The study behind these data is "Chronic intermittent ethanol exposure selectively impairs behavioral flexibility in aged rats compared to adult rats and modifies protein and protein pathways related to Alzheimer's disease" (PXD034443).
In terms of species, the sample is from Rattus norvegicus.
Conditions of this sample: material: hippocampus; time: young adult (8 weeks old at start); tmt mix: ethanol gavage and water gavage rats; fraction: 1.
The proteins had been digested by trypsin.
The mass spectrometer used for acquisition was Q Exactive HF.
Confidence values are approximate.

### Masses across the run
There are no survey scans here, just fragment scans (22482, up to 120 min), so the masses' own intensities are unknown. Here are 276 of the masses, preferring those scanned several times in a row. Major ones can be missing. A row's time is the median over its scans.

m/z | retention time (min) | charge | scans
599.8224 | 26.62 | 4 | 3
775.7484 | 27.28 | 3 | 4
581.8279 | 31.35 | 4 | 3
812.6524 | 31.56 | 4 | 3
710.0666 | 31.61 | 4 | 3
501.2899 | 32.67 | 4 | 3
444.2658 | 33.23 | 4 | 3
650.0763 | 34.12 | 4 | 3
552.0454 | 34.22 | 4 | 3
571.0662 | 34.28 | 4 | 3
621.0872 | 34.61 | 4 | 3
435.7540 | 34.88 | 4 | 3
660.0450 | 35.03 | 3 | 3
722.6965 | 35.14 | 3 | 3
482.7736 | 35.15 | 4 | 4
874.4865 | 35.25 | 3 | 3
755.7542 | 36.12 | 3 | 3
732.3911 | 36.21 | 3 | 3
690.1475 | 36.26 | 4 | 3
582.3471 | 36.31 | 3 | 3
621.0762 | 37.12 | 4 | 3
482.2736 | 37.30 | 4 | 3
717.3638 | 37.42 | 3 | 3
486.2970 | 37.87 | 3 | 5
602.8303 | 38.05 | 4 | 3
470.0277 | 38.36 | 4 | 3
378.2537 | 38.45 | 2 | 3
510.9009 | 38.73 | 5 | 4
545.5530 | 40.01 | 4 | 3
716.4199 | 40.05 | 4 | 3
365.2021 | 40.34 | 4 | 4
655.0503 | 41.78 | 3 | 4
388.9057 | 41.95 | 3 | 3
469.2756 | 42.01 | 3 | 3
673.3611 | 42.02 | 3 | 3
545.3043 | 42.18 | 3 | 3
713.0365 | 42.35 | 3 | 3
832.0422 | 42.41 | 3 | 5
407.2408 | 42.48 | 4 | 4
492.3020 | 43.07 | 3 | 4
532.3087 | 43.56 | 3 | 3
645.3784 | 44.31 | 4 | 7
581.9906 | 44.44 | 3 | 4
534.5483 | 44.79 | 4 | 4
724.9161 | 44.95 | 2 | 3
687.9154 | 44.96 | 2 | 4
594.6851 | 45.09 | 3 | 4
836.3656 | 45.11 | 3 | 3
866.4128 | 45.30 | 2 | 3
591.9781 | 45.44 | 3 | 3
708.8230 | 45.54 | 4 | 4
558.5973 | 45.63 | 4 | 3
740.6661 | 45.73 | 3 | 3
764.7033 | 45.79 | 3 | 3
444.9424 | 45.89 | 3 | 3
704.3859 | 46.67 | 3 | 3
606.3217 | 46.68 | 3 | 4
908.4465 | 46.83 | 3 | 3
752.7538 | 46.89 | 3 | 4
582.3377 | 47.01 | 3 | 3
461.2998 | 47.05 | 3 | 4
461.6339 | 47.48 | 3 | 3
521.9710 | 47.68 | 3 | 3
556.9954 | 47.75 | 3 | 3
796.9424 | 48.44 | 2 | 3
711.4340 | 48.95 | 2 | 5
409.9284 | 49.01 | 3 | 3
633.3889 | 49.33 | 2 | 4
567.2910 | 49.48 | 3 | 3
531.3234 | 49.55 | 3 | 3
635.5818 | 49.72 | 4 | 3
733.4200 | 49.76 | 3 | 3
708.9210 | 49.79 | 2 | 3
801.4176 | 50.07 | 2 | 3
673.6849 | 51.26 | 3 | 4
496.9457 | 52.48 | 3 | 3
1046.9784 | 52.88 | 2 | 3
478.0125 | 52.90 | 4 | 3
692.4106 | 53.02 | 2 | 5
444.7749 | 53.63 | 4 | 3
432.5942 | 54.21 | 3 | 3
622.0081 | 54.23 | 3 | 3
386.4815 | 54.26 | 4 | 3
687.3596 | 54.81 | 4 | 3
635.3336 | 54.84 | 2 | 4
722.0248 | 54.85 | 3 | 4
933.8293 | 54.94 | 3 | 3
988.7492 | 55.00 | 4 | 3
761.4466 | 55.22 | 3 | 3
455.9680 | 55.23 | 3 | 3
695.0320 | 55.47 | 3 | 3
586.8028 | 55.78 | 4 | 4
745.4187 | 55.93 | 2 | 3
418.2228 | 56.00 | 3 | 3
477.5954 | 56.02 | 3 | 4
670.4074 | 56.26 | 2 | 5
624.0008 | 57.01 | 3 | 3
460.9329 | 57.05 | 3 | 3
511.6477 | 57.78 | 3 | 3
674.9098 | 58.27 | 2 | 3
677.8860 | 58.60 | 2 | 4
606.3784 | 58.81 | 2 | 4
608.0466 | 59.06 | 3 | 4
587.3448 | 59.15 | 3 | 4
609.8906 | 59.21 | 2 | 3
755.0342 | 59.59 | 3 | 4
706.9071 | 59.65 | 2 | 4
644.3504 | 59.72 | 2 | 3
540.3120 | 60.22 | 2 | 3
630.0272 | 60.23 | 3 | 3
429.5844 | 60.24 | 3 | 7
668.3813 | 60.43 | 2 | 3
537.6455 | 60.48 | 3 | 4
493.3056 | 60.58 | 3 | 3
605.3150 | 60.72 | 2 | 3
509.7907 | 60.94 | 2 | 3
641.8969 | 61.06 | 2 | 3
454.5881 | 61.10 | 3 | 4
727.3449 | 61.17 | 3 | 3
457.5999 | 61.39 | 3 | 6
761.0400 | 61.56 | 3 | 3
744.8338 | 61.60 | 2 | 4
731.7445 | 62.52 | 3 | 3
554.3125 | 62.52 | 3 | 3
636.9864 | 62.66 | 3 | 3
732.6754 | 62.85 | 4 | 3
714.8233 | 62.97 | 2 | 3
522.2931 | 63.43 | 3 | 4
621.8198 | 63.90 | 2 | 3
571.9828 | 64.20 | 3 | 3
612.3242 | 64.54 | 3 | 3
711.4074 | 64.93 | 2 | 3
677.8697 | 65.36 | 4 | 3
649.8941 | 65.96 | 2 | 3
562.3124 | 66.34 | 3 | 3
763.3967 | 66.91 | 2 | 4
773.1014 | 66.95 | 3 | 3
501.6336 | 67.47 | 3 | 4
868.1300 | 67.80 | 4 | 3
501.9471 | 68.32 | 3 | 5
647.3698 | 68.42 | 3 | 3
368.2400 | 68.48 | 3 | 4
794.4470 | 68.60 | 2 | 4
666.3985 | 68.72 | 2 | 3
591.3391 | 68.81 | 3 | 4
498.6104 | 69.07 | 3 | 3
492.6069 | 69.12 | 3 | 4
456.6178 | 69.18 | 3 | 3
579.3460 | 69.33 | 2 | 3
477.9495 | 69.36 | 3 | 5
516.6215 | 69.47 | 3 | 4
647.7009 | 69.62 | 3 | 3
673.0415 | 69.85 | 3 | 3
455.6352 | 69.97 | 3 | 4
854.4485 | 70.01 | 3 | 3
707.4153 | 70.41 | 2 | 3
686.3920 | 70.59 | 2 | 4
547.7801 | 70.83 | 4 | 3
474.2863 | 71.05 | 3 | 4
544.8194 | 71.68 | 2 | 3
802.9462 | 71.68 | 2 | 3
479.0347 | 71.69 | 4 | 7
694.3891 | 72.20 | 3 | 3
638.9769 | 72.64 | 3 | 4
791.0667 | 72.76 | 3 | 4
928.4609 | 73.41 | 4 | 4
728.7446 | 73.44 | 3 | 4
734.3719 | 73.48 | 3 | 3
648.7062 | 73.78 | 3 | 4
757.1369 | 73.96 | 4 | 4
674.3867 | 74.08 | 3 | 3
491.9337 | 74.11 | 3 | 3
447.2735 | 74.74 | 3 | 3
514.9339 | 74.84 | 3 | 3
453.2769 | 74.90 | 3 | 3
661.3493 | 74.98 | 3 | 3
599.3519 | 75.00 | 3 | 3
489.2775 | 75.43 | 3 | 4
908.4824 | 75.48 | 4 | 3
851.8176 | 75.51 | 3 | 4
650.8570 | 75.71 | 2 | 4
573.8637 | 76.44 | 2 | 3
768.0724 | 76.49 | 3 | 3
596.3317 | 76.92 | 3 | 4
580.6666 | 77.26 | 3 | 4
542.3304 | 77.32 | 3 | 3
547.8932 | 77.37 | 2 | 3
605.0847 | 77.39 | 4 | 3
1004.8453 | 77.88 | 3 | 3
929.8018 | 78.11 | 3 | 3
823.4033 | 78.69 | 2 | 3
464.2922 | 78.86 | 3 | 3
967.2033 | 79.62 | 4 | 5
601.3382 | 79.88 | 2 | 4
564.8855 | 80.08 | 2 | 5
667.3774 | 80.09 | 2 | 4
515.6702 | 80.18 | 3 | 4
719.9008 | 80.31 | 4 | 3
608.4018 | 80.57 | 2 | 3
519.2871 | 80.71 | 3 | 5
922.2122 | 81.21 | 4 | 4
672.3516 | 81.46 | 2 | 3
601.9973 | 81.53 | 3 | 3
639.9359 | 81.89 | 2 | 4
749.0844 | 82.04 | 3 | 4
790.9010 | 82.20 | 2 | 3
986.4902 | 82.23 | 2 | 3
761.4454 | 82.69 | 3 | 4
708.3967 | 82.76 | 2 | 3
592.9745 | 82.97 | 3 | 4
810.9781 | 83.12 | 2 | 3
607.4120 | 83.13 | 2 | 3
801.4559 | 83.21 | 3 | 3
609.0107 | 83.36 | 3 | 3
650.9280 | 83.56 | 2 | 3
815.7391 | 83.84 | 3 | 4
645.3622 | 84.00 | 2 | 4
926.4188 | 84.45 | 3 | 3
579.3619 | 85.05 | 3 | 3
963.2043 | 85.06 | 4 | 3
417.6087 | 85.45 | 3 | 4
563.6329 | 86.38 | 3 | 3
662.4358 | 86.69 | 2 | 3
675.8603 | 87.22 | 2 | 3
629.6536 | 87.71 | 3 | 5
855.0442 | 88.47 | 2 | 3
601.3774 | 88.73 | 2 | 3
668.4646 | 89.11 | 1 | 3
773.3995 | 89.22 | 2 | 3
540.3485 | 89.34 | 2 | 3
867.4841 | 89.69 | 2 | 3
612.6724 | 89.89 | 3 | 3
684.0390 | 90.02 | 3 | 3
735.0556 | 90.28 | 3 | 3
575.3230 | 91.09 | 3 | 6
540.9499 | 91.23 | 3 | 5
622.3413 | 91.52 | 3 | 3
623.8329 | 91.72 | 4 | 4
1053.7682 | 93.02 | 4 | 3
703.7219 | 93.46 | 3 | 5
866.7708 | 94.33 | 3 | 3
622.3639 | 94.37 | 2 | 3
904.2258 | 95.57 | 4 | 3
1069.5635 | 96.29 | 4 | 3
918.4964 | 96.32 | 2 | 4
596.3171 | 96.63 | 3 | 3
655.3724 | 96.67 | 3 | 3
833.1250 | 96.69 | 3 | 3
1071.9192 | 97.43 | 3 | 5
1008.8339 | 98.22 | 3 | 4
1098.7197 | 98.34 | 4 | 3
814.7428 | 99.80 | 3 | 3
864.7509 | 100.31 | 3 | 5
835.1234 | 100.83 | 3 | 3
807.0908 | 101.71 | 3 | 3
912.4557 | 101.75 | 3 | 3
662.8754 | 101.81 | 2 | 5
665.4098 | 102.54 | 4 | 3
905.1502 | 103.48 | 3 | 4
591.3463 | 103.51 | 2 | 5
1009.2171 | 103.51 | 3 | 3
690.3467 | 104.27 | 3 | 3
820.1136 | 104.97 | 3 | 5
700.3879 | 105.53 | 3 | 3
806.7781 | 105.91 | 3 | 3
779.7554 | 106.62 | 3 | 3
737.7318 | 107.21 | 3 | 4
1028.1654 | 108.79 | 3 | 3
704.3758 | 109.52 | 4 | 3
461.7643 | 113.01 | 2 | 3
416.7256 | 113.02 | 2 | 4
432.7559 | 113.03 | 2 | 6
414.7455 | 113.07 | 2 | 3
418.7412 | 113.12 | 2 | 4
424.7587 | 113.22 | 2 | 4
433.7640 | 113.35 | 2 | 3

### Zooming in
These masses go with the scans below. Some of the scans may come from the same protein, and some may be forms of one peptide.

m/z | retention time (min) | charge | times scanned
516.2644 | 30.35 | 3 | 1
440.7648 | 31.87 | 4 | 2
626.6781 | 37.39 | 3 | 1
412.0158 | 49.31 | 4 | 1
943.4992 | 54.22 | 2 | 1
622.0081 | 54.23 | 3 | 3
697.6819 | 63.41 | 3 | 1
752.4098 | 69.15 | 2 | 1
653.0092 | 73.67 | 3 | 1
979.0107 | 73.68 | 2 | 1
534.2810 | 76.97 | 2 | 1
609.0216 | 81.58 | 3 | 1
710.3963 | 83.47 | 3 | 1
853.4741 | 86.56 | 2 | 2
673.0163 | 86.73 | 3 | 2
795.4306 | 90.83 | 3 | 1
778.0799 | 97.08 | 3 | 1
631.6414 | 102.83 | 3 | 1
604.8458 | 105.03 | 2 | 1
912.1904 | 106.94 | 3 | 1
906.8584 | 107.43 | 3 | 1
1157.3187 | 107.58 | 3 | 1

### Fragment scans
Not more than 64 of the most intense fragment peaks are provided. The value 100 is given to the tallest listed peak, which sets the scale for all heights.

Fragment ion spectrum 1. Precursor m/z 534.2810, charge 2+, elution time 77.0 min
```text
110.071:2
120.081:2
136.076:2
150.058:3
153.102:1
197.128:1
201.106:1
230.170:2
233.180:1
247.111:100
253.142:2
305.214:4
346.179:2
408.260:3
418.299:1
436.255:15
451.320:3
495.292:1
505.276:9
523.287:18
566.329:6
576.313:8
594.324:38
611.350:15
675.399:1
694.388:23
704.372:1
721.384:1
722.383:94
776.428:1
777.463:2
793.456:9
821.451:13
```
Marked peaks:
- 150.058: y(1)
- 247.111: y(2)
- 346.179: y(3)
- 436.255: b(1)
- 523.287: b(2)
- 594.324: b(3)
- 722.383: b(4)
- 821.451: b(5)
- 505.276: b(2)-H2O
- 576.313: b(3)-H2O
- 704.372: b(4)-H2O
- 408.260: a(1)
- 495.292: a(2)
- 566.329: a(3)
- 694.388: a(4)
- 793.456: a(5)
- 197.128: internal VP
- 305.214: whole tag
Peptide call: (tmtpro)-MSAQVPM
Certainty: firm
From: Sideroflexin-3 (Sfxn3, Q9JHY2) (or a close relative)

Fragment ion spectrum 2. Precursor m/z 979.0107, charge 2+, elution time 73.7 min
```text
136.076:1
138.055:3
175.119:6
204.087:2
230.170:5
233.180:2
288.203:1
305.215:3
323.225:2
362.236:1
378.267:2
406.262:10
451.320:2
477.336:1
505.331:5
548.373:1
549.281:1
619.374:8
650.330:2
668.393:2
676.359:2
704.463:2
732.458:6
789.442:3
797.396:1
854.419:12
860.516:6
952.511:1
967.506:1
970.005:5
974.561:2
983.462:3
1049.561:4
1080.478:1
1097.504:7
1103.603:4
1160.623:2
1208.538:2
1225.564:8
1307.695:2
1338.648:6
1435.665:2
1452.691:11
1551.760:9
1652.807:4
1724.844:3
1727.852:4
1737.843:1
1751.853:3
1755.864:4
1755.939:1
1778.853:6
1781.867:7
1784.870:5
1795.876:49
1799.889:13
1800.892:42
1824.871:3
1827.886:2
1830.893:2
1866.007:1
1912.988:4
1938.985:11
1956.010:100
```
Marked peaks:
- 175.119: y(1)
- 288.203: y(2)
- 549.281: y(4)
- 650.330: y(5)
- 797.396: y(6)
- 854.419: y(7)
- 983.462: y(8)
- 1097.504: y(9)
- 1225.564: y(10)
- 1338.648: y(11)
- 1452.691: y(12)
- 1551.760: y(13)
- 406.262: b(1)
- 505.331: b(2)
- 619.374: b(3)
- 732.458: b(4)
- 860.516: b(5)
- 974.561: b(6)
- 1103.603: b(7)
- 1160.623: b(8)
- 1307.695: b(9)
- 1080.478: y(9)-NH3
- 1208.538: y(10)-NH3
- 1435.665: y(12)-NH3
- 378.267: a(1)
- 477.336: a(2)
- 704.463: a(4)
- 970.005: p-H2O^2
- 305.215: whole tag
Peptide call: (tmtpro)-TVNLQNEGFTC(cam)TIR
Certainty: firm
From: Teneurin transmembrane protein 4 (Tenm4, A0ABK0LJN5)

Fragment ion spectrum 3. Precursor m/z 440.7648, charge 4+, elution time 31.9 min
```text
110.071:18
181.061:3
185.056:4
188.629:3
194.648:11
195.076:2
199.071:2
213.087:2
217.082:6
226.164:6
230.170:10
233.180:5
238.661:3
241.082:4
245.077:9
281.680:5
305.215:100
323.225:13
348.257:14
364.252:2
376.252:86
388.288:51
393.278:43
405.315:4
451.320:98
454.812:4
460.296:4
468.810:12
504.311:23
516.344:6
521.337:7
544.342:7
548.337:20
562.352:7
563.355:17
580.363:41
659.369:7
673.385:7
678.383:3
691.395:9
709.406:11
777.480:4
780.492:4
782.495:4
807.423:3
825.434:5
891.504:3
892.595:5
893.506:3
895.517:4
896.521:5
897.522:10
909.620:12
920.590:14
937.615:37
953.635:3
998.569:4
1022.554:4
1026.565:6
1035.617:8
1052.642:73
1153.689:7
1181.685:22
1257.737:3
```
Marked peaks:
- 451.320: y(1)
- 226.164: y(1)^2
- 580.363: y(2)
- 709.406: y(3)
- 376.252: b(1)
- 504.311: b(2)
- 468.810: b(3)^2
- 562.352: y(2)-H2O
- 281.680: y(2)-H2O^2
- 691.395: y(3)-H2O
- 460.296: b(3)-NH3^2
- 348.257: a(1)
- 305.215: whole tag
Peptide call: (tmtpro)-AQK(tmtpro)DEEK(tmtpro)
Certainty: firm
From: Tropomyosin alpha-1 chain (Tpm1, P04692)

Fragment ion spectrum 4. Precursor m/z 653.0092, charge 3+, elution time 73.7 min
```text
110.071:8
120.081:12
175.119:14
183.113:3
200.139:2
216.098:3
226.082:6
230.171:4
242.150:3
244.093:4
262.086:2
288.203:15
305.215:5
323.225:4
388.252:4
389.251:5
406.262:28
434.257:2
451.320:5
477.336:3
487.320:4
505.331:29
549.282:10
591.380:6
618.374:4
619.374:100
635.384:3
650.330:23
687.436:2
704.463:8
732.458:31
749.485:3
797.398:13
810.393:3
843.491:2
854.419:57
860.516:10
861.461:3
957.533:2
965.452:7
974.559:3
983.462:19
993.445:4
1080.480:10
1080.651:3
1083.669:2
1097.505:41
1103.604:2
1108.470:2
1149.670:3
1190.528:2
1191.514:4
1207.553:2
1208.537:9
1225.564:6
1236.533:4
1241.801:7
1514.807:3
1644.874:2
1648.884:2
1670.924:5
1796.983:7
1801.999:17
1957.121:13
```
Same neutral mass as scan 2, in a different charge state and at about the same time. Recurring here: that scan's y(2), y(4), y(5), y(6), y(7), y(8), y(9) and y(10).
Marked peaks:
- 175.119: y(1)
- 288.203: y(2)
- 389.251: y(3)
- 549.282: y(4)
- 650.330: y(5)
- 797.398: y(6)
- 854.419: y(7)
- 983.462: y(8)
- 1097.505: y(9)
- 1225.564: y(10)
- 406.262: b(1)
- 505.331: b(2)
- 619.374: b(3)
- 732.458: b(4)
- 860.516: b(5)
- 974.559: b(6)
- 1103.604: b(7)
- 965.452: y(8)-H2O
- 1080.480: y(9)-NH3
- 1207.553: y(10)-H2O
- 1208.537: y(10)-NH3
- 487.320: b(2)-H2O
- 843.491: b(5)-NH3
- 957.533: b(6)-NH3
- 477.336: a(2)
- 591.380: a(3)
- 704.463: a(4)
- 216.098: internal NE-CO
- 226.082: internal NE-H2O
- 242.150: internal LQ
- 244.093: internal NE
- 262.086: internal TC(cam)
- 120.081: immonium F
- 305.215: whole tag
Peptide call: (tmtpro)-TVNLQNEGFTC(cam)TIR
Certainty: firm
From: Teneurin transmembrane protein 4 (Tenm4, A0ABK0LJN5)

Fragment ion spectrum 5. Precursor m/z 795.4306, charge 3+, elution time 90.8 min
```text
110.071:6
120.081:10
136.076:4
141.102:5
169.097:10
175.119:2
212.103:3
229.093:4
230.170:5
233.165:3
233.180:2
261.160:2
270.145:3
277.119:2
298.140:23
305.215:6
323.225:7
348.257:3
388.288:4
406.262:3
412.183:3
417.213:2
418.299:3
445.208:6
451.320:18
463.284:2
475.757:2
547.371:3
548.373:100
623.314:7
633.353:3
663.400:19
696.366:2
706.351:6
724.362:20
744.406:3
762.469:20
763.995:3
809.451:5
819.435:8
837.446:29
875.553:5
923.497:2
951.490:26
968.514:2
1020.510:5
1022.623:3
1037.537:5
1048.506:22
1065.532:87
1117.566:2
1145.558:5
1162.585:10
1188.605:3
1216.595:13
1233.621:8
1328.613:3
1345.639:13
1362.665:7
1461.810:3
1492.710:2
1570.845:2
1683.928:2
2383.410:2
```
Marked peaks:
- 451.320: y(1)
- 548.373: y(2)
- 663.400: y(3)
- 762.469: y(4)
- 875.553: y(5)
- 1022.623: y(6)
- 406.262: b(1)
- 463.284: b(2)
- 623.314: b(3)
- 724.362: b(4)
- 837.446: b(5)
- 951.490: b(6)
- 1065.532: b(7)
- 1162.585: b(8)
- 1233.621: b(9)
- 1362.665: b(10)
- 706.351: b(4)-H2O
- 819.435: b(5)-H2O
- 1048.506: b(7)-NH3
- 1145.558: b(8)-NH3
- 1216.595: b(9)-NH3
- 1345.639: b(10)-NH3
- 1492.710: b(11)-NH3
- 696.366: a(4)
- 809.451: a(5)
- 923.497: a(6)
- 1037.537: a(7)
- 141.102: internal PA-CO
- 169.097: internal PA
- 212.103: internal NP
- 229.093: internal NN
- 233.165: internal FI-CO
- 261.160: internal FI
- 277.119: internal EF
- 298.140: internal PAE
- 412.183: internal NPAE
- 445.208: internal PAEF
- 120.081: immonium F
- 305.215: whole tag
Peptide call: (tmtpro)-TGC(cam)TINNPAEFIVDPK(tmtpro)
Certainty: firm
From: Filamin B (Flnb, A0A0G2JXT8)

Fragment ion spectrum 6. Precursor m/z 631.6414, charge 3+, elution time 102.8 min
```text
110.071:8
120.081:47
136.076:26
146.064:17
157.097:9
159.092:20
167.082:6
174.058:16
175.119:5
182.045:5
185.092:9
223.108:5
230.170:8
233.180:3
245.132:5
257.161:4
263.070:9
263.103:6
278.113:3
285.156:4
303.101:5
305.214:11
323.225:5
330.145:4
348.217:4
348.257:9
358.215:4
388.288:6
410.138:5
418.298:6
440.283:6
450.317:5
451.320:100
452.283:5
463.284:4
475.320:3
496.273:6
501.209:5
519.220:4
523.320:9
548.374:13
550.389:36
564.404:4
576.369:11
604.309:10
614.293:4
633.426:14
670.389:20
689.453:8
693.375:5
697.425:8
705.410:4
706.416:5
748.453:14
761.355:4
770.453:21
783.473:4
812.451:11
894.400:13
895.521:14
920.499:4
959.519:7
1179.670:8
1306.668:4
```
Marked peaks:
- 451.320: y(1)
- 550.389: y(2)
- 697.425: y(3)
- 812.451: y(4)
- 959.519: y(5)
- 174.058: b(1)
- 303.101: b(2)
- 633.426: y(3)-CH4SO
- 748.453: y(4)-CH4SO
- 895.521: y(5)-CH4SO
- 1179.670: y(9)-CH4SO
- 146.064: a(1)
- 157.097: internal PS-CO
- 167.082: internal PS-H2O
- 185.092: internal PS
- 263.070: internal DM(ox)
- 263.103: internal FD
- 278.113: internal YGG
- 285.156: internal GGGL
- 410.138: internal FDM(ox)
- 519.220: internal PSYGGG
- 120.081: immonium F
- 136.076: immonium Y
- 305.214: whole tag
Peptide call: (ac)-MEPSYGGGLFDM(ox)VK(tmtpro)
Certainty: firm
From: Auxilin (Dnajc6, A0A8I6AMT9)

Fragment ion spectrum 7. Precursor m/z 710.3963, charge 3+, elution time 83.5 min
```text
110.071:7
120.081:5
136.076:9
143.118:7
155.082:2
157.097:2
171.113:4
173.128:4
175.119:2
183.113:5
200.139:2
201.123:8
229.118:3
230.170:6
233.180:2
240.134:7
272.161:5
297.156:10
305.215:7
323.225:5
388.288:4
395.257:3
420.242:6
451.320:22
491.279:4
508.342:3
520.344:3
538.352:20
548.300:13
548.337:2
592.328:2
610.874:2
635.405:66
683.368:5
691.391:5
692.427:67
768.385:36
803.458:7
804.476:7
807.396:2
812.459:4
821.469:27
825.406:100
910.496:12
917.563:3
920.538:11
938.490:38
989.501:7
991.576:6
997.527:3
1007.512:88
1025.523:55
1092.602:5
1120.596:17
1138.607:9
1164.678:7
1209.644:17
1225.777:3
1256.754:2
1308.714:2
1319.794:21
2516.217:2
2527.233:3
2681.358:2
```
Marked peaks:
- 451.320: y(1)
- 538.352: y(2)
- 635.405: y(3)
- 692.427: y(4)
- 821.469: y(5)
- 920.538: y(6)
- 991.576: y(7)
- 420.242: b(1)
- 491.279: b(2)
- 548.300: b(3)
- 768.385: b(5)
- 825.406: b(6)
- 938.490: b(7)
- 1025.523: b(8)
- 1138.607: b(9)
- 1209.644: b(10)
- 1308.714: b(11)
- 520.344: y(2)-H2O
- 803.458: y(5)-H2O
- 807.396: b(6)-H2O
- 1007.512: b(8)-H2O
- 1120.596: b(9)-H2O
- 910.496: a(7)
- 997.527: a(8)
- 143.118: internal GI-CO
- 155.082: internal GP
- 171.113: internal GI
- 173.128: internal IS-CO
- 183.113: internal IS-H2O
- 201.123: internal IS
- 229.118: internal VE
- 272.161: internal SLA
- 136.076: immonium Y
- 305.215: whole tag
Peptide call: (tmtpro)-DAGYGGISLAVEGPSK(tmtpro)
Certainty: firm
From: Filamin B (Flnb, A0A0G2JXT8)

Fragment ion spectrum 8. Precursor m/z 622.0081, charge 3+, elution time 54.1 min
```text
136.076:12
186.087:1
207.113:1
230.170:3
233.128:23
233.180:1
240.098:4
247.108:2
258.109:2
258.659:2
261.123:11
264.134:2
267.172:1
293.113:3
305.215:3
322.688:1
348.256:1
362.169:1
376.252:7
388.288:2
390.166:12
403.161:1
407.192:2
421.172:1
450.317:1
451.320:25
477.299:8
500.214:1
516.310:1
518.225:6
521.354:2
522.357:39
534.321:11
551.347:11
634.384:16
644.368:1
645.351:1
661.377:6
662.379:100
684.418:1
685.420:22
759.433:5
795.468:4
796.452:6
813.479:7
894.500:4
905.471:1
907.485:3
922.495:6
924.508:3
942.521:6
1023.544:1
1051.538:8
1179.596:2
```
Marked peaks:
- 451.320: y(1)
- 522.357: y(2)
- 685.420: y(3)
- 813.479: y(4)
- 942.521: y(5)
- 376.252: b(1)
- 477.299: b(2)
- 534.321: b(3)
- 662.379: b(4)
- 759.433: b(5)
- 922.495: b(6)
- 1051.538: b(7)
- 1179.596: b(8)
- 795.468: y(4)-H2O
- 796.452: y(4)-NH3
- 924.508: y(5)-H2O
- 516.310: b(3)-H2O
- 644.368: b(4)-H2O
- 645.351: b(4)-NH3
- 905.471: b(6)-NH3
- 348.256: a(1)
- 634.384: a(4)
- 894.500: a(6)
- 1023.544: a(7)
- 186.087: internal GQ
- 233.128: internal PY-CO
- 240.098: internal EQ-H2O
- 258.109: internal EQ
- 261.123: internal PY
- 293.113: internal YE
- 390.166: internal PYE
- 403.161: internal YEQ-H2O
- 421.172: internal YEQ
- 518.225: internal QPYE
- 136.076: immonium Y
- 305.215: whole tag
Peptide call: (tmtpro)-ATGQPYEQYAK(tmtpro)
Certainty: firm
From: Auxilin (Dnajc6, A0A8I6AMT9)

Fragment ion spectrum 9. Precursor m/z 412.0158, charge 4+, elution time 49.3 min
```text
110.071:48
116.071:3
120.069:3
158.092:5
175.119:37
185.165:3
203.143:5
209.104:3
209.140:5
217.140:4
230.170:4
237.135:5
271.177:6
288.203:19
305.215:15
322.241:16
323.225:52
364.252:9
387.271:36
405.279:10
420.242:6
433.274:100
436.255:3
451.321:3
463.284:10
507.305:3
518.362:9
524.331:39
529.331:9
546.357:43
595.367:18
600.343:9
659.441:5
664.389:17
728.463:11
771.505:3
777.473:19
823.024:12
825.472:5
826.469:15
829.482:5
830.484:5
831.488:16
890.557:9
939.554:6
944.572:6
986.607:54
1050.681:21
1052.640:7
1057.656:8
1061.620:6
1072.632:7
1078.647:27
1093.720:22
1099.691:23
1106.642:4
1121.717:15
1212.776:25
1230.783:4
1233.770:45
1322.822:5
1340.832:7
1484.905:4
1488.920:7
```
Marked peaks:
- 175.119: y(1)
- 288.203: y(2)
- 986.607: y(5)
- 1099.691: y(6)
- 1212.776: y(7)
- 433.274: b(1)
- 546.357: b(2)
- 659.441: b(3)
- 158.092: y(1)-NH3
- 271.177: y(2)-NH3
- 529.331: b(2)-NH3
- 405.279: a(1)
- 518.362: a(2)
- 823.024: p^2
- 110.071: immonium H
- 305.215: whole tag
Peptide call: (tmtpro)-QLLHEK(tmtpro)IR
Certainty: firm
From: ATP-binding cassette sub-family E member 1 (Abce1, A6IYH8)

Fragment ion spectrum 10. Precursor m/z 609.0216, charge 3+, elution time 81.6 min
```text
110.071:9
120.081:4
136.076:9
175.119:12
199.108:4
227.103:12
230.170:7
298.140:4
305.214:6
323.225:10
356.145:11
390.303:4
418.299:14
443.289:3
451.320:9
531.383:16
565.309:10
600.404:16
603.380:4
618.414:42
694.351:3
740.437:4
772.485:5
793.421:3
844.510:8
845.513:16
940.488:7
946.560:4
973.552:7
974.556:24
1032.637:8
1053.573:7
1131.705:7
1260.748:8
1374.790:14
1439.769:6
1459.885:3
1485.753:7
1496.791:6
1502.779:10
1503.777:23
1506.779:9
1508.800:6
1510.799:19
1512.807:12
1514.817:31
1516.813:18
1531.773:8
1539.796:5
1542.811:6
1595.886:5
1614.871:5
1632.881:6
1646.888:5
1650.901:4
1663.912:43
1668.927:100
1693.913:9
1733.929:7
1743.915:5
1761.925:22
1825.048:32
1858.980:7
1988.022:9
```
Marked peaks: none
Peptide call: none found

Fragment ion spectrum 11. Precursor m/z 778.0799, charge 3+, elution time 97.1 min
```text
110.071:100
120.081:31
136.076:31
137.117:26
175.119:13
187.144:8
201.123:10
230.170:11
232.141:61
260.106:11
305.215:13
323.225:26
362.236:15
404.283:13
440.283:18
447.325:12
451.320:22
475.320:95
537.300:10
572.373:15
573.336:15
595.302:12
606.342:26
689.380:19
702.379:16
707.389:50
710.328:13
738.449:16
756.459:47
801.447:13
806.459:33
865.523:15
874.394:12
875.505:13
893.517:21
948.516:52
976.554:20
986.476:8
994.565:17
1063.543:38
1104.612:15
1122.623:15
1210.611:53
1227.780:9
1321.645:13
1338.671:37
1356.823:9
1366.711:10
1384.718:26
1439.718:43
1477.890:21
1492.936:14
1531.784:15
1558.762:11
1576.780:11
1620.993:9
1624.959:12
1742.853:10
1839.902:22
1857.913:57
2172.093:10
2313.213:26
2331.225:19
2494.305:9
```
Marked peaks:
- 175.119: y(1)
- 232.141: y(2)
- 573.336: y(5)
- 702.379: y(6)
- 801.447: y(7)
- 948.516: y(8)
- 1063.543: y(9)
- 1210.611: y(10)
- 1338.671: y(11)
- 1439.718: y(12)
- 1576.780: y(13)
- 1857.913: y(16)
- 362.236: b(1)
- 475.320: b(2)
- 572.373: b(3)
- 756.459: b(5)
- 893.517: b(6)
- 994.565: b(7)
- 1122.623: b(8)
- 1384.718: b(10)
- 1531.784: b(11)
- 1321.645: y(11)-NH3
- 1558.762: y(13)-H2O
- 1839.902: y(16)-H2O
- 738.449: b(5)-H2O
- 875.505: b(6)-H2O
- 976.554: b(7)-H2O
- 1104.612: b(8)-H2O
- 1366.711: b(10)-H2O
- 447.325: a(2)
- 865.523: a(6)
- 110.071: immonium H
- 120.081: immonium F
- 305.215: whole tag
Peptide call: (tmtpro)-GLPPSHTQFDFVELLDGR
Certainty: firm
From: Teneurin transmembrane protein 4 (Tenm4, A0ABK0LJN5)

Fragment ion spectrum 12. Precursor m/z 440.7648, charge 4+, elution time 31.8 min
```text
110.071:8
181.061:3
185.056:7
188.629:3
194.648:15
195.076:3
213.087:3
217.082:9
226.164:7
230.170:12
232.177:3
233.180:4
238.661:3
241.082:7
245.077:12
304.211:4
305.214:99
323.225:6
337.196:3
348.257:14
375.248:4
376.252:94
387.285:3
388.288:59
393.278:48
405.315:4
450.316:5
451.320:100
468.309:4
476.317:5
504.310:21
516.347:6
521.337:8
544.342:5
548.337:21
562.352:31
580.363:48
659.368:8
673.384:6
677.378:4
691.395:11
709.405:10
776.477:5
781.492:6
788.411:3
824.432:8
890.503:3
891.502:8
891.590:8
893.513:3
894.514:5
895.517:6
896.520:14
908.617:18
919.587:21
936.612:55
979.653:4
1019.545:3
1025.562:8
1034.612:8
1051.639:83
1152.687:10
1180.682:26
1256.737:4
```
Same precursor as scan 3 and at about the same time. Recurring here: scan 3's b(1), b(2), y(1), y(1)^2, y(2) and y(3).
Marked peaks:
- 451.320: y(1)
- 226.164: y(1)^2
- 580.363: y(2)
- 709.405: y(3)
- 824.432: y(4)
- 1256.737: y(5)
- 376.252: b(1)
- 504.310: b(2)
- 936.612: b(3)
- 1051.639: b(4)
- 1180.682: b(5)
- 562.352: y(2)-H2O
- 691.395: y(3)-H2O
- 919.587: b(3)-NH3
- 1034.612: b(4)-NH3
- 348.257: a(1)
- 476.317: a(2)
- 908.617: a(3)
- 1152.687: a(5)
- 217.082: internal DE-CO
- 245.077: internal DE
- 548.337: internal K(tmtpro)D
- 659.368: internal K(tmtpro)DE-H2O
- 677.378: internal K(tmtpro)DE
- 305.214: whole tag
Peptide call: (tmtpro)-AQK(tmtpro)DEEK(tmtpro)
Certainty: firm
From: Tropomyosin alpha-1 chain (Tpm1, P04692)

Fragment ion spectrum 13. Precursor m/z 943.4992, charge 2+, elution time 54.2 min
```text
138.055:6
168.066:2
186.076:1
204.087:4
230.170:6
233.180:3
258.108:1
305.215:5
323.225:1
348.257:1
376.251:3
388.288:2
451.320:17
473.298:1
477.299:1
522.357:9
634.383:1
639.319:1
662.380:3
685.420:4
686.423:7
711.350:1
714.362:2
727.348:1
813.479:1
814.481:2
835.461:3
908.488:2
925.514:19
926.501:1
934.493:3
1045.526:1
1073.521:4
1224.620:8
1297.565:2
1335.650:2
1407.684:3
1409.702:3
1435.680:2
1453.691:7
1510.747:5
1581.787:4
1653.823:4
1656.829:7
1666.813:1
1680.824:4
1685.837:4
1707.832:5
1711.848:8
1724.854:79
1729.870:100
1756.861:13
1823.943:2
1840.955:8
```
Relative to scan 8, the neutral mass is about 21.98 Da heavier. Shared peaks include scan 8's b(1), b(2), b(4), y(1), y(2), y(3) and y(4). Moved by the same mass: that scan's b(7) to 1073.521.
Marked peaks:
- 451.320: y(1)
- 522.357: y(2)
- 685.420: y(3)
- 813.479: y(4)
- 1224.620: y(7)
- 1409.702: y(9)
- 1510.747: y(10)
- 376.251: b(1)
- 477.299: b(2)
- 662.380: b(4)
- 1073.521: b(7)
- 1435.680: b(10)
- 1335.650: y(8)-NH3
- 348.257: a(1)
- 634.383: a(4)
- 1045.526: a(7)
- 1407.684: a(10)
- 934.493: p-H2O^2
- 305.215: whole tag
Peptide call: (tmtpro)-ATGQPYEQYAK(tmtpro), carrying a sodium ion in place of a proton (+21.982 Da) at an undetermined site
Certainty: good
From: Auxilin (Dnajc6, A0A8I6AMT9)

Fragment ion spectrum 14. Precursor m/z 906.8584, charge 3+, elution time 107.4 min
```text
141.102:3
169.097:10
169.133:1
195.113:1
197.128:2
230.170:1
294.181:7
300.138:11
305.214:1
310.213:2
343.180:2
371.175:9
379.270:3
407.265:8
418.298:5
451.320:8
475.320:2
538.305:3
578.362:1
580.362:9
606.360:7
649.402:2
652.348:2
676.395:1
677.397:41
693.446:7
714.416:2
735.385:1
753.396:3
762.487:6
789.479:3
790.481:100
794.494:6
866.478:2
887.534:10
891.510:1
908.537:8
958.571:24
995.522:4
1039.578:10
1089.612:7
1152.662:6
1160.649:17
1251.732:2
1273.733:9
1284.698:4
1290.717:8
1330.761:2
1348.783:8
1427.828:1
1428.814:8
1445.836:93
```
Marked peaks:
- 451.320: y(1)
- 580.362: y(2)
- 693.446: y(3)
- 794.494: y(4)
- 908.537: y(5)
- 1039.578: y(6)
- 1152.662: y(7)
- 1251.732: y(8)
- 1348.783: y(9)
- 1445.836: y(10)
- 418.298: b(1)
- 475.320: b(2)
- 606.360: b(3)
- 677.397: b(4)
- 790.481: b(5)
- 887.534: b(6)
- 958.571: b(7)
- 1089.612: b(8)
- 1160.649: b(9)
- 1273.733: b(10)
- 891.510: y(5)-NH3
- 1330.761: y(9)-H2O
- 1427.828: y(10)-H2O
- 1428.814: y(10)-NH3
- 714.416: y(10)-H2O^2
- 578.362: a(3)
- 649.402: a(4)
- 762.487: a(5)
- 141.102: internal PA-CO
- 169.097: internal PA
- 169.133: internal PV-CO
- 195.113: internal PP
- 197.128: internal PV
- 294.181: internal PPV
- 300.138: internal PAM
- 310.213: internal PVI
- 371.175: internal PAMA
- 407.265: internal IPPV
- 538.305: internal PPVIM
- 652.348: internal PPVIMN
- 305.214: whole tag
Peptide call: (tmtpro)-IGMAIPAMAIPPVIMNTLEK(tmtpro)
Certainty: firm
From: Sideroflexin-3 (Sfxn3, Q9JHY2)

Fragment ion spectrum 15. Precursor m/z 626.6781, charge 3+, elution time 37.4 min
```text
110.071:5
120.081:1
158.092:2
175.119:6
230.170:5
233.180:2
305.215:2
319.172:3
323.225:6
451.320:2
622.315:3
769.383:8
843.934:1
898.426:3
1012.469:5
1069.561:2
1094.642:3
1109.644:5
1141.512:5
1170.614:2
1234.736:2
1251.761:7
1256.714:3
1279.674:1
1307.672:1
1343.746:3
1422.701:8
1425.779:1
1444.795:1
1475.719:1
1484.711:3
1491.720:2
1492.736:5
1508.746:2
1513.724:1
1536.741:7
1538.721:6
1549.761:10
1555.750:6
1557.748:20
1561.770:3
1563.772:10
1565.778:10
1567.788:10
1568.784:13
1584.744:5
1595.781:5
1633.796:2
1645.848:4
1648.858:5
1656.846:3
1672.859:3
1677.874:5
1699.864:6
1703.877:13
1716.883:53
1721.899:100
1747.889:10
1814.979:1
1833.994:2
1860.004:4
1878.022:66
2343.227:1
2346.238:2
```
Marked peaks:
- 175.119: y(1)
- 622.315: y(6)
- 769.383: y(7)
- 898.426: y(8)
- 1012.469: y(9)
- 1141.512: y(10)
- 1109.644: b(4)
- 1256.714: b(5)
- 1343.746: b(6)
- 1444.795: b(7)
- 158.092: y(1)-NH3
- 1878.022: p
- 120.081: immonium F
- 305.215: whole tag
Peptide call: (tmtpro)-K(tmtpro)ENEFSTTGTR
Certainty: good
From: Zinc finger protein 638 (Zfp638, A0ABK0LYF2)

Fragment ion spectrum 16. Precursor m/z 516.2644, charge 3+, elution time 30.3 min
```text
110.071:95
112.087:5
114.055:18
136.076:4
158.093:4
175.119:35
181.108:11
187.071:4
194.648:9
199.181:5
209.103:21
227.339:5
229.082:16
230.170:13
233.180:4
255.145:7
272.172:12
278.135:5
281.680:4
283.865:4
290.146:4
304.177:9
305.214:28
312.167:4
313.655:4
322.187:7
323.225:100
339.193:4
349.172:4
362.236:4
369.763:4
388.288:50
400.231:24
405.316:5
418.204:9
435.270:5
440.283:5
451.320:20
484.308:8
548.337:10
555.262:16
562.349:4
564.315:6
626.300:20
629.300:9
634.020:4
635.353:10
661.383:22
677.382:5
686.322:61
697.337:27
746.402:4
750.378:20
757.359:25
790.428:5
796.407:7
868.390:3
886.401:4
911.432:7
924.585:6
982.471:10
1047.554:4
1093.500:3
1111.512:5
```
Marked peaks:
- 175.119: y(1)
- 272.172: y(2)
- 400.231: y(4)
- 629.300: y(7)
- 686.322: y(8)
- 757.359: y(9)
- 886.401: y(10)
- 114.055: b(1)
- 229.082: b(2)
- 661.383: b(3)
- 790.428: b(4)
- 158.093: y(1)-NH3
- 255.145: y(2)-NH3
- 312.167: y(3)-NH3
- 868.390: y(10)-H2O
- 322.187: b(3)-H2O^2
- 677.382: internal DK(tmtpro)E
- 112.087: immonium R-NH3
- 305.214: whole tag
Peptide call: (ac)-ADK(tmtpro)EAGGGDAGPR
Certainty: firm
From: Heat shock protein family A (Hsp70) member 12A (Hspa12a, A0ABK0L380)

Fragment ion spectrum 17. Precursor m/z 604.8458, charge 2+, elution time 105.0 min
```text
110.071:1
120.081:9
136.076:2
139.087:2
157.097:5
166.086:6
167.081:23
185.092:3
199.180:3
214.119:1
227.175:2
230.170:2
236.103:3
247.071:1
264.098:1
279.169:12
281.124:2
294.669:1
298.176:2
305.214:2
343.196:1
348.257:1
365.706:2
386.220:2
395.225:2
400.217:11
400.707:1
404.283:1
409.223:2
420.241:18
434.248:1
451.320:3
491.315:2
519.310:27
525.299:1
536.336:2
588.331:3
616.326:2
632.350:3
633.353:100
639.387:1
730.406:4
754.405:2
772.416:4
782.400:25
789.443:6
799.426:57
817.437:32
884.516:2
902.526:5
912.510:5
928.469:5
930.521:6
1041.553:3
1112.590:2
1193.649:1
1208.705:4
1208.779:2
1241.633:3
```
Marked peaks:
- 166.086: y(1)
- 279.169: y(2)
- 789.443: y(7)
- 420.241: b(1)
- 519.310: b(2)
- 633.353: b(3)
- 730.406: b(4)
- 817.437: b(5)
- 930.521: b(6)
- 616.326: b(3)-NH3
- 799.426: b(5)-H2O
- 912.510: b(6)-H2O
- 491.315: a(2)
- 902.526: a(6)
- 157.097: internal PS-CO
- 167.081: internal PS-H2O
- 185.092: internal PS
- 199.180: internal IL-CO
- 214.119: internal VN
- 227.175: internal IL
- 298.176: internal PSI
- 120.081: immonium F
- 305.214: whole tag
Peptide call: (tmtpro)-DVNPSILF
Certainty: firm
From: Auxilin (Dnajc6, A0A8I6AMT9)

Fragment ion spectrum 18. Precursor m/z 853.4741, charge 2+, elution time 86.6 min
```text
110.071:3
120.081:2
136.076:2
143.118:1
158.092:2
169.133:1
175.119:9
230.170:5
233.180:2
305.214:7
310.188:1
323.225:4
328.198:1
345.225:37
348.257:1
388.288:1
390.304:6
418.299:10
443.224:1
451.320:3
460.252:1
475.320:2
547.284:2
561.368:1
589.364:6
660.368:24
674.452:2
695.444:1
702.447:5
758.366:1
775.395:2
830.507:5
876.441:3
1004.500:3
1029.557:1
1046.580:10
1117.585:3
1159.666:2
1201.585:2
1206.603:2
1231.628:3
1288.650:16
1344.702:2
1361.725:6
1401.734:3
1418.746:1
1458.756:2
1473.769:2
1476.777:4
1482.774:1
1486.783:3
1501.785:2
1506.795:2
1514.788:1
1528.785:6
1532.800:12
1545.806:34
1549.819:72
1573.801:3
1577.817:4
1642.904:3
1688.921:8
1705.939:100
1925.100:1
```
Marked peaks:
- 175.119: y(1)
- 345.225: y(3)
- 460.252: y(4)
- 547.284: y(5)
- 660.368: y(6)
- 775.395: y(7)
- 876.441: y(8)
- 1004.500: y(9)
- 1117.585: y(10)
- 1231.628: y(11)
- 1288.650: y(12)
- 418.299: b(1)
- 475.320: b(2)
- 589.364: b(3)
- 702.447: b(4)
- 830.507: b(5)
- 1046.580: b(7)
- 1159.666: b(8)
- 1361.725: b(10)
- 1418.746: b(11)
- 158.092: y(1)-NH3
- 328.198: y(3)-NH3
- 443.224: y(4)-NH3
- 758.366: y(7)-NH3
- 1029.557: b(7)-NH3
- 1344.702: b(10)-NH3
- 390.304: a(1)
- 561.368: a(3)
- 674.452: a(4)
- 1705.939: p
- 305.214: whole tag
Peptide call: (tmtpro)-IGNLQTDLSDGLR
Certainty: firm
From: Filamin B (Flnb, A0A0G2JXT8)

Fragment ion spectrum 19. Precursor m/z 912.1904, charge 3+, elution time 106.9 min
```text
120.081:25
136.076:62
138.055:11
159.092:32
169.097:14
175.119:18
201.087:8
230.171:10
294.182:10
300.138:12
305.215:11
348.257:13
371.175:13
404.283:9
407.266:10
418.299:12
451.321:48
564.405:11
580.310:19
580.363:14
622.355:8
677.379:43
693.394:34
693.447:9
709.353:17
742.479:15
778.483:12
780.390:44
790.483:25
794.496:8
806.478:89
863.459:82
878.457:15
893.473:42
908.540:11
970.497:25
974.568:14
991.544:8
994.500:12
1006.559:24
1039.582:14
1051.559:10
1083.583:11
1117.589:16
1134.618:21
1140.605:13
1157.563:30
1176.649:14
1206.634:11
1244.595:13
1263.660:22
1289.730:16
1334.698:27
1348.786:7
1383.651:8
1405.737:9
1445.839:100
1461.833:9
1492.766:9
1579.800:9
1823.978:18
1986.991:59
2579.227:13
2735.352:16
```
Relative to scan 14, this peptide measures about 16.00 Da heavier. The peaks in common include scan 14's y(1), y(2), y(3), y(4), y(5), y(6), y(9) and y(10). Shifted by that mass: scan 14's b(3) to 622.355, b(4) to 693.394, b(5) to 806.478, b(7) to 974.568, b(9) to 1176.649.
Marked peaks:
- 451.321: y(1)
- 580.363: y(2)
- 693.447: y(3)
- 794.496: y(4)
- 908.540: y(5)
- 1039.582: y(6)
- 1348.786: y(9)
- 1445.839: y(10)
- 418.299: b(1)
- 622.355: b(3)
- 693.394: b(4)
- 806.478: b(5)
- 974.568: b(7)
- 1176.649: b(9)
- 1289.730: b(10)
- 742.479: b(5)-CH4SO
- 778.483: a(5)
- 294.182: internal PPV
- 300.138: internal PAM
- 371.175: internal PAMA
- 407.266: internal IPPV
- 305.215: whole tag
Peptide call: (tmtpro)-IGM(ox)AIPAMAIPPVIMNTLEK(tmtpro)
Certainty: firm
From: Sideroflexin-3 (Sfxn3, Q9JHY2)

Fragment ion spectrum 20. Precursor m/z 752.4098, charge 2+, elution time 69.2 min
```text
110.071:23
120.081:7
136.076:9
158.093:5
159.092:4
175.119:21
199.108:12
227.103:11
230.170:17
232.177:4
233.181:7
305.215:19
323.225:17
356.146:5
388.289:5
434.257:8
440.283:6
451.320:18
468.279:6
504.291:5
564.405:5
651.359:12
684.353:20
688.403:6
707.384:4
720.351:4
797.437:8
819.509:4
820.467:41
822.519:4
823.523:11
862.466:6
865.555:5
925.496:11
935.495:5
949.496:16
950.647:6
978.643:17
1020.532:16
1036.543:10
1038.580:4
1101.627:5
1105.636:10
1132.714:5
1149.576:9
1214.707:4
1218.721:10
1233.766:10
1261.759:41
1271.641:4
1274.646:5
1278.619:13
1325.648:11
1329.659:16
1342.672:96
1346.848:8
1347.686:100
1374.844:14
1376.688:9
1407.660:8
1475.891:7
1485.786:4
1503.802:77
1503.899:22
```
Marked peaks:
- 175.119: y(1)
- 707.384: y(5)
- 820.467: y(6)
- 935.495: y(7)
- 1036.543: y(8)
- 468.279: b(1)
- 684.353: b(3)
- 797.437: b(4)
- 925.496: b(5)
- 1038.580: b(6)
- 158.093: y(1)-NH3
- 440.283: a(1)
- 136.076: immonium Y
- 305.215: whole tag
Peptide call: (tmtpro)-YTDIQLQYR
Certainty: firm
From: Teneurin transmembrane protein 4 (Tenm4, A0ABK0LJN5)

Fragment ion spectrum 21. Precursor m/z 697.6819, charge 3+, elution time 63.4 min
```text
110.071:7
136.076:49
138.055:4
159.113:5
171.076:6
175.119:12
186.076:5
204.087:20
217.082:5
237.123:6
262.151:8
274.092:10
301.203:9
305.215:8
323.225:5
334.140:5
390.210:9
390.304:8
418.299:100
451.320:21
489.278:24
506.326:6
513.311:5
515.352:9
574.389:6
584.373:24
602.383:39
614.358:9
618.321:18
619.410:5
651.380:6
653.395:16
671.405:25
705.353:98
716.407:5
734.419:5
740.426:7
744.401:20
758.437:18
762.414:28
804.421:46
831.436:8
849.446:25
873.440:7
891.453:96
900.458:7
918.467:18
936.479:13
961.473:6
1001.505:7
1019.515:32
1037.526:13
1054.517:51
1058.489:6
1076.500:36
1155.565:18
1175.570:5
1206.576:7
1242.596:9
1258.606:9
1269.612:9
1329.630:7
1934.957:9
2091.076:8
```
Marked peaks:
- 175.119: y(1)
- 262.151: y(2)
- 390.210: y(3)
- 489.278: y(4)
- 618.321: y(5)
- 705.353: y(6)
- 804.421: y(7)
- 891.453: y(8)
- 1054.517: y(9)
- 1155.565: y(10)
- 1242.596: y(11)
- 1329.630: y(12)
- 418.299: b(1)
- 515.352: b(2)
- 602.383: b(3)
- 762.414: b(4)
- 849.446: b(5)
- 936.479: b(6)
- 1037.526: b(7)
- 873.440: y(8)-H2O
- 584.373: b(3)-H2O
- 744.401: b(4)-H2O
- 831.436: b(5)-H2O
- 918.467: b(6)-H2O
- 1019.515: b(7)-H2O
- 1269.612: b(9)-H2O
- 390.304: a(1)
- 574.389: a(3)
- 734.419: a(4)
- 217.082: internal SE
- 136.076: immonium Y
- 305.215: whole tag
Peptide call: (tmtpro)-LPSC(cam)SSTYSVSEVQSR
Certainty: firm
From: Isoform 4 of Gephyrin (Gphn, Q03555-5)

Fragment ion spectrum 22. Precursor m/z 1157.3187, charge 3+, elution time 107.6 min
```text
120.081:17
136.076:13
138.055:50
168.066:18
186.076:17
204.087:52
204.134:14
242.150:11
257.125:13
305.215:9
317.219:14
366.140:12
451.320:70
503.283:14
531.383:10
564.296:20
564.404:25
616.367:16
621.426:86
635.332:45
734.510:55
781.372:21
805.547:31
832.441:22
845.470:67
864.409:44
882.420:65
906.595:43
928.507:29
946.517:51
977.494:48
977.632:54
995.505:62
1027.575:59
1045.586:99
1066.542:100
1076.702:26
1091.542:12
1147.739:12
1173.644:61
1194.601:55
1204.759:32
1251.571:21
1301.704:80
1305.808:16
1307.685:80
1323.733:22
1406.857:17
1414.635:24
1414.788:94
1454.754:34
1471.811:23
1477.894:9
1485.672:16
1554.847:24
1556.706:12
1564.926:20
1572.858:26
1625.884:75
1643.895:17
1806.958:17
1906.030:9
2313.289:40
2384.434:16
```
Marked peaks:
- 451.320: y(1)
- 564.404: y(2)
- 621.426: y(3)
- 734.510: y(4)
- 805.547: y(5)
- 906.595: y(6)
- 977.632: y(7)
- 1076.702: y(8)
- 1147.739: y(9)
- 1204.759: y(10)
- 1305.808: y(11)
- 1406.857: y(12)
- 1477.894: y(13)
- 1564.926: y(14)
- 564.296: b(3)
- 635.332: b(4)
- 845.470: b(6)
- 946.517: b(7)
- 1045.586: b(8)
- 1173.644: b(9)
- 1301.704: b(10)
- 1414.788: b(11)
- 1471.811: b(12)
- 1572.858: b(13)
- 1643.895: b(14)
- 1806.958: b(15)
- 1906.030: b(16)
- 928.507: b(7)-H2O
- 1027.575: b(8)-H2O
- 1554.847: b(13)-H2O
- 1625.884: b(14)-H2O
- 242.150: internal QL
- 257.125: internal QQ
- 136.076: immonium Y
- 305.215: whole tag
Peptide call: (tmtpro)-SGDAPITVQQLGTAYVSATTGAVATALGLK(tmtpro)
Certainty: firm
From: Sideroflexin-3 (Sfxn3, Q9JHY2)

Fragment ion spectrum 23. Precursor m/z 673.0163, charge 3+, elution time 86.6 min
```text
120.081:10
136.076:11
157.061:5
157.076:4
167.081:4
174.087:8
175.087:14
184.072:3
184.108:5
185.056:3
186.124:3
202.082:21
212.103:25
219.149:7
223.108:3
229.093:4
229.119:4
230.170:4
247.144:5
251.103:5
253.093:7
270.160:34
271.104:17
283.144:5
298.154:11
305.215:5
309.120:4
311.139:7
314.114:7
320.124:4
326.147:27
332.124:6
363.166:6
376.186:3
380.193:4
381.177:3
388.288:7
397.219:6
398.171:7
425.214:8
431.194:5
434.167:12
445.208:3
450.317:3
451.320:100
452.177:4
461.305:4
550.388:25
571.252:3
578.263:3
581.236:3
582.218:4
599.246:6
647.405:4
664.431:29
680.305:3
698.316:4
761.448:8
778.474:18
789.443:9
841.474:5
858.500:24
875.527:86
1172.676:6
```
Marked peaks: none
Peptide call: no reliable match

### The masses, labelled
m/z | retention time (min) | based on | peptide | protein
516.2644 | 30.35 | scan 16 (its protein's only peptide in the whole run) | (ac)-ADK(tmtpro)EAGGGDAGPR | Hspa12a (rests on one peptide)
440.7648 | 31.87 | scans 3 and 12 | (tmtpro)-AQK(tmtpro)DEEK(tmtpro) | Tpm1
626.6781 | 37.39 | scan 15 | (tmtpro)-K(tmtpro)ENEFSTTGTR | Zfp638
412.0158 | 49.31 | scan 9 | (tmtpro)-QLLHEK(tmtpro)IR | Abce1
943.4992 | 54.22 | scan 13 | (tmtpro)-ATGQPYEQYAK(tmtpro) + a sodium ion in place of a proton (+21.982 Da) (site open) | Dnajc6
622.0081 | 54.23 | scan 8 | (tmtpro)-ATGQPYEQYAK(tmtpro) | Dnajc6
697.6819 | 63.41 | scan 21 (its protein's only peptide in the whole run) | (tmtpro)-LPSC(cam)SSTYSVSEVQSR | Gphn (rests on one peptide)
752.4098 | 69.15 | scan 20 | (tmtpro)-YTDIQLQYR | Tenm4
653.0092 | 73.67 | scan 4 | (tmtpro)-TVNLQNEGFTC(cam)TIR | Tenm4
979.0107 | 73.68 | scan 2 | (tmtpro)-TVNLQNEGFTC(cam)TIR | Tenm4
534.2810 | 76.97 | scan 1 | (tmtpro)-MSAQVPM | Sfxn3 (or a close relative)
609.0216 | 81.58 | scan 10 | unknown | -
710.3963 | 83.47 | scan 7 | (tmtpro)-DAGYGGISLAVEGPSK(tmtpro) | Flnb
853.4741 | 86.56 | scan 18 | (tmtpro)-IGNLQTDLSDGLR | Flnb
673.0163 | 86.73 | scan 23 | unknown | -
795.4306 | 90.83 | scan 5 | (tmtpro)-TGC(cam)TINNPAEFIVDPK(tmtpro) | Flnb
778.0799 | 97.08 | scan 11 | (tmtpro)-GLPPSHTQFDFVELLDGR | Tenm4
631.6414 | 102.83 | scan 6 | (ac)-MEPSYGGGLFDM(ox)VK(tmtpro) | Dnajc6
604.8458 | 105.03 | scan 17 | (tmtpro)-DVNPSILF | Dnajc6
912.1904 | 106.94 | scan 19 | (tmtpro)-IGM(ox)AIPAMAIPPVIMNTLEK(tmtpro) | Sfxn3
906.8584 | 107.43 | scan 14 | (tmtpro)-IGMAIPAMAIPPVIMNTLEK(tmtpro) | Sfxn3
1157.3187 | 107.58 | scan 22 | (tmtpro)-SGDAPITVQQLGTAYVSATTGAVATALGLK(tmtpro) | Sfxn3

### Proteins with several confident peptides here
- Scans 1, 14, 19 and 22: 3 peptides of Sideroflexin-3 (Sfxn3, Q9JHY2). These scans cover residues 92-98, 136-165 and 233-252 of its 321 residues. 1 of the peptides could also come from a close relative.
- Scans 2, 4, 11 and 20: 3 peptides of Teneurin transmembrane protein 4 (Tenm4, A0ABK0LJN5). These scans cover residues 578-595, 2138-2151 and 2758-2766 of its 2864 residues.
- Scans 5, 7 and 18: 3 peptides of Filamin B (Flnb, A0A0G2JXT8). These scans cover residues 37-49, 658-673 and 2029-2044 of its 2602 residues.
- Scans 6, 8, 13 and 17: 3 peptides of Auxilin (Dnajc6, A0A8I6AMT9). These scans cover residues 69-82, 440-447 and 936-946 of its 968 residues.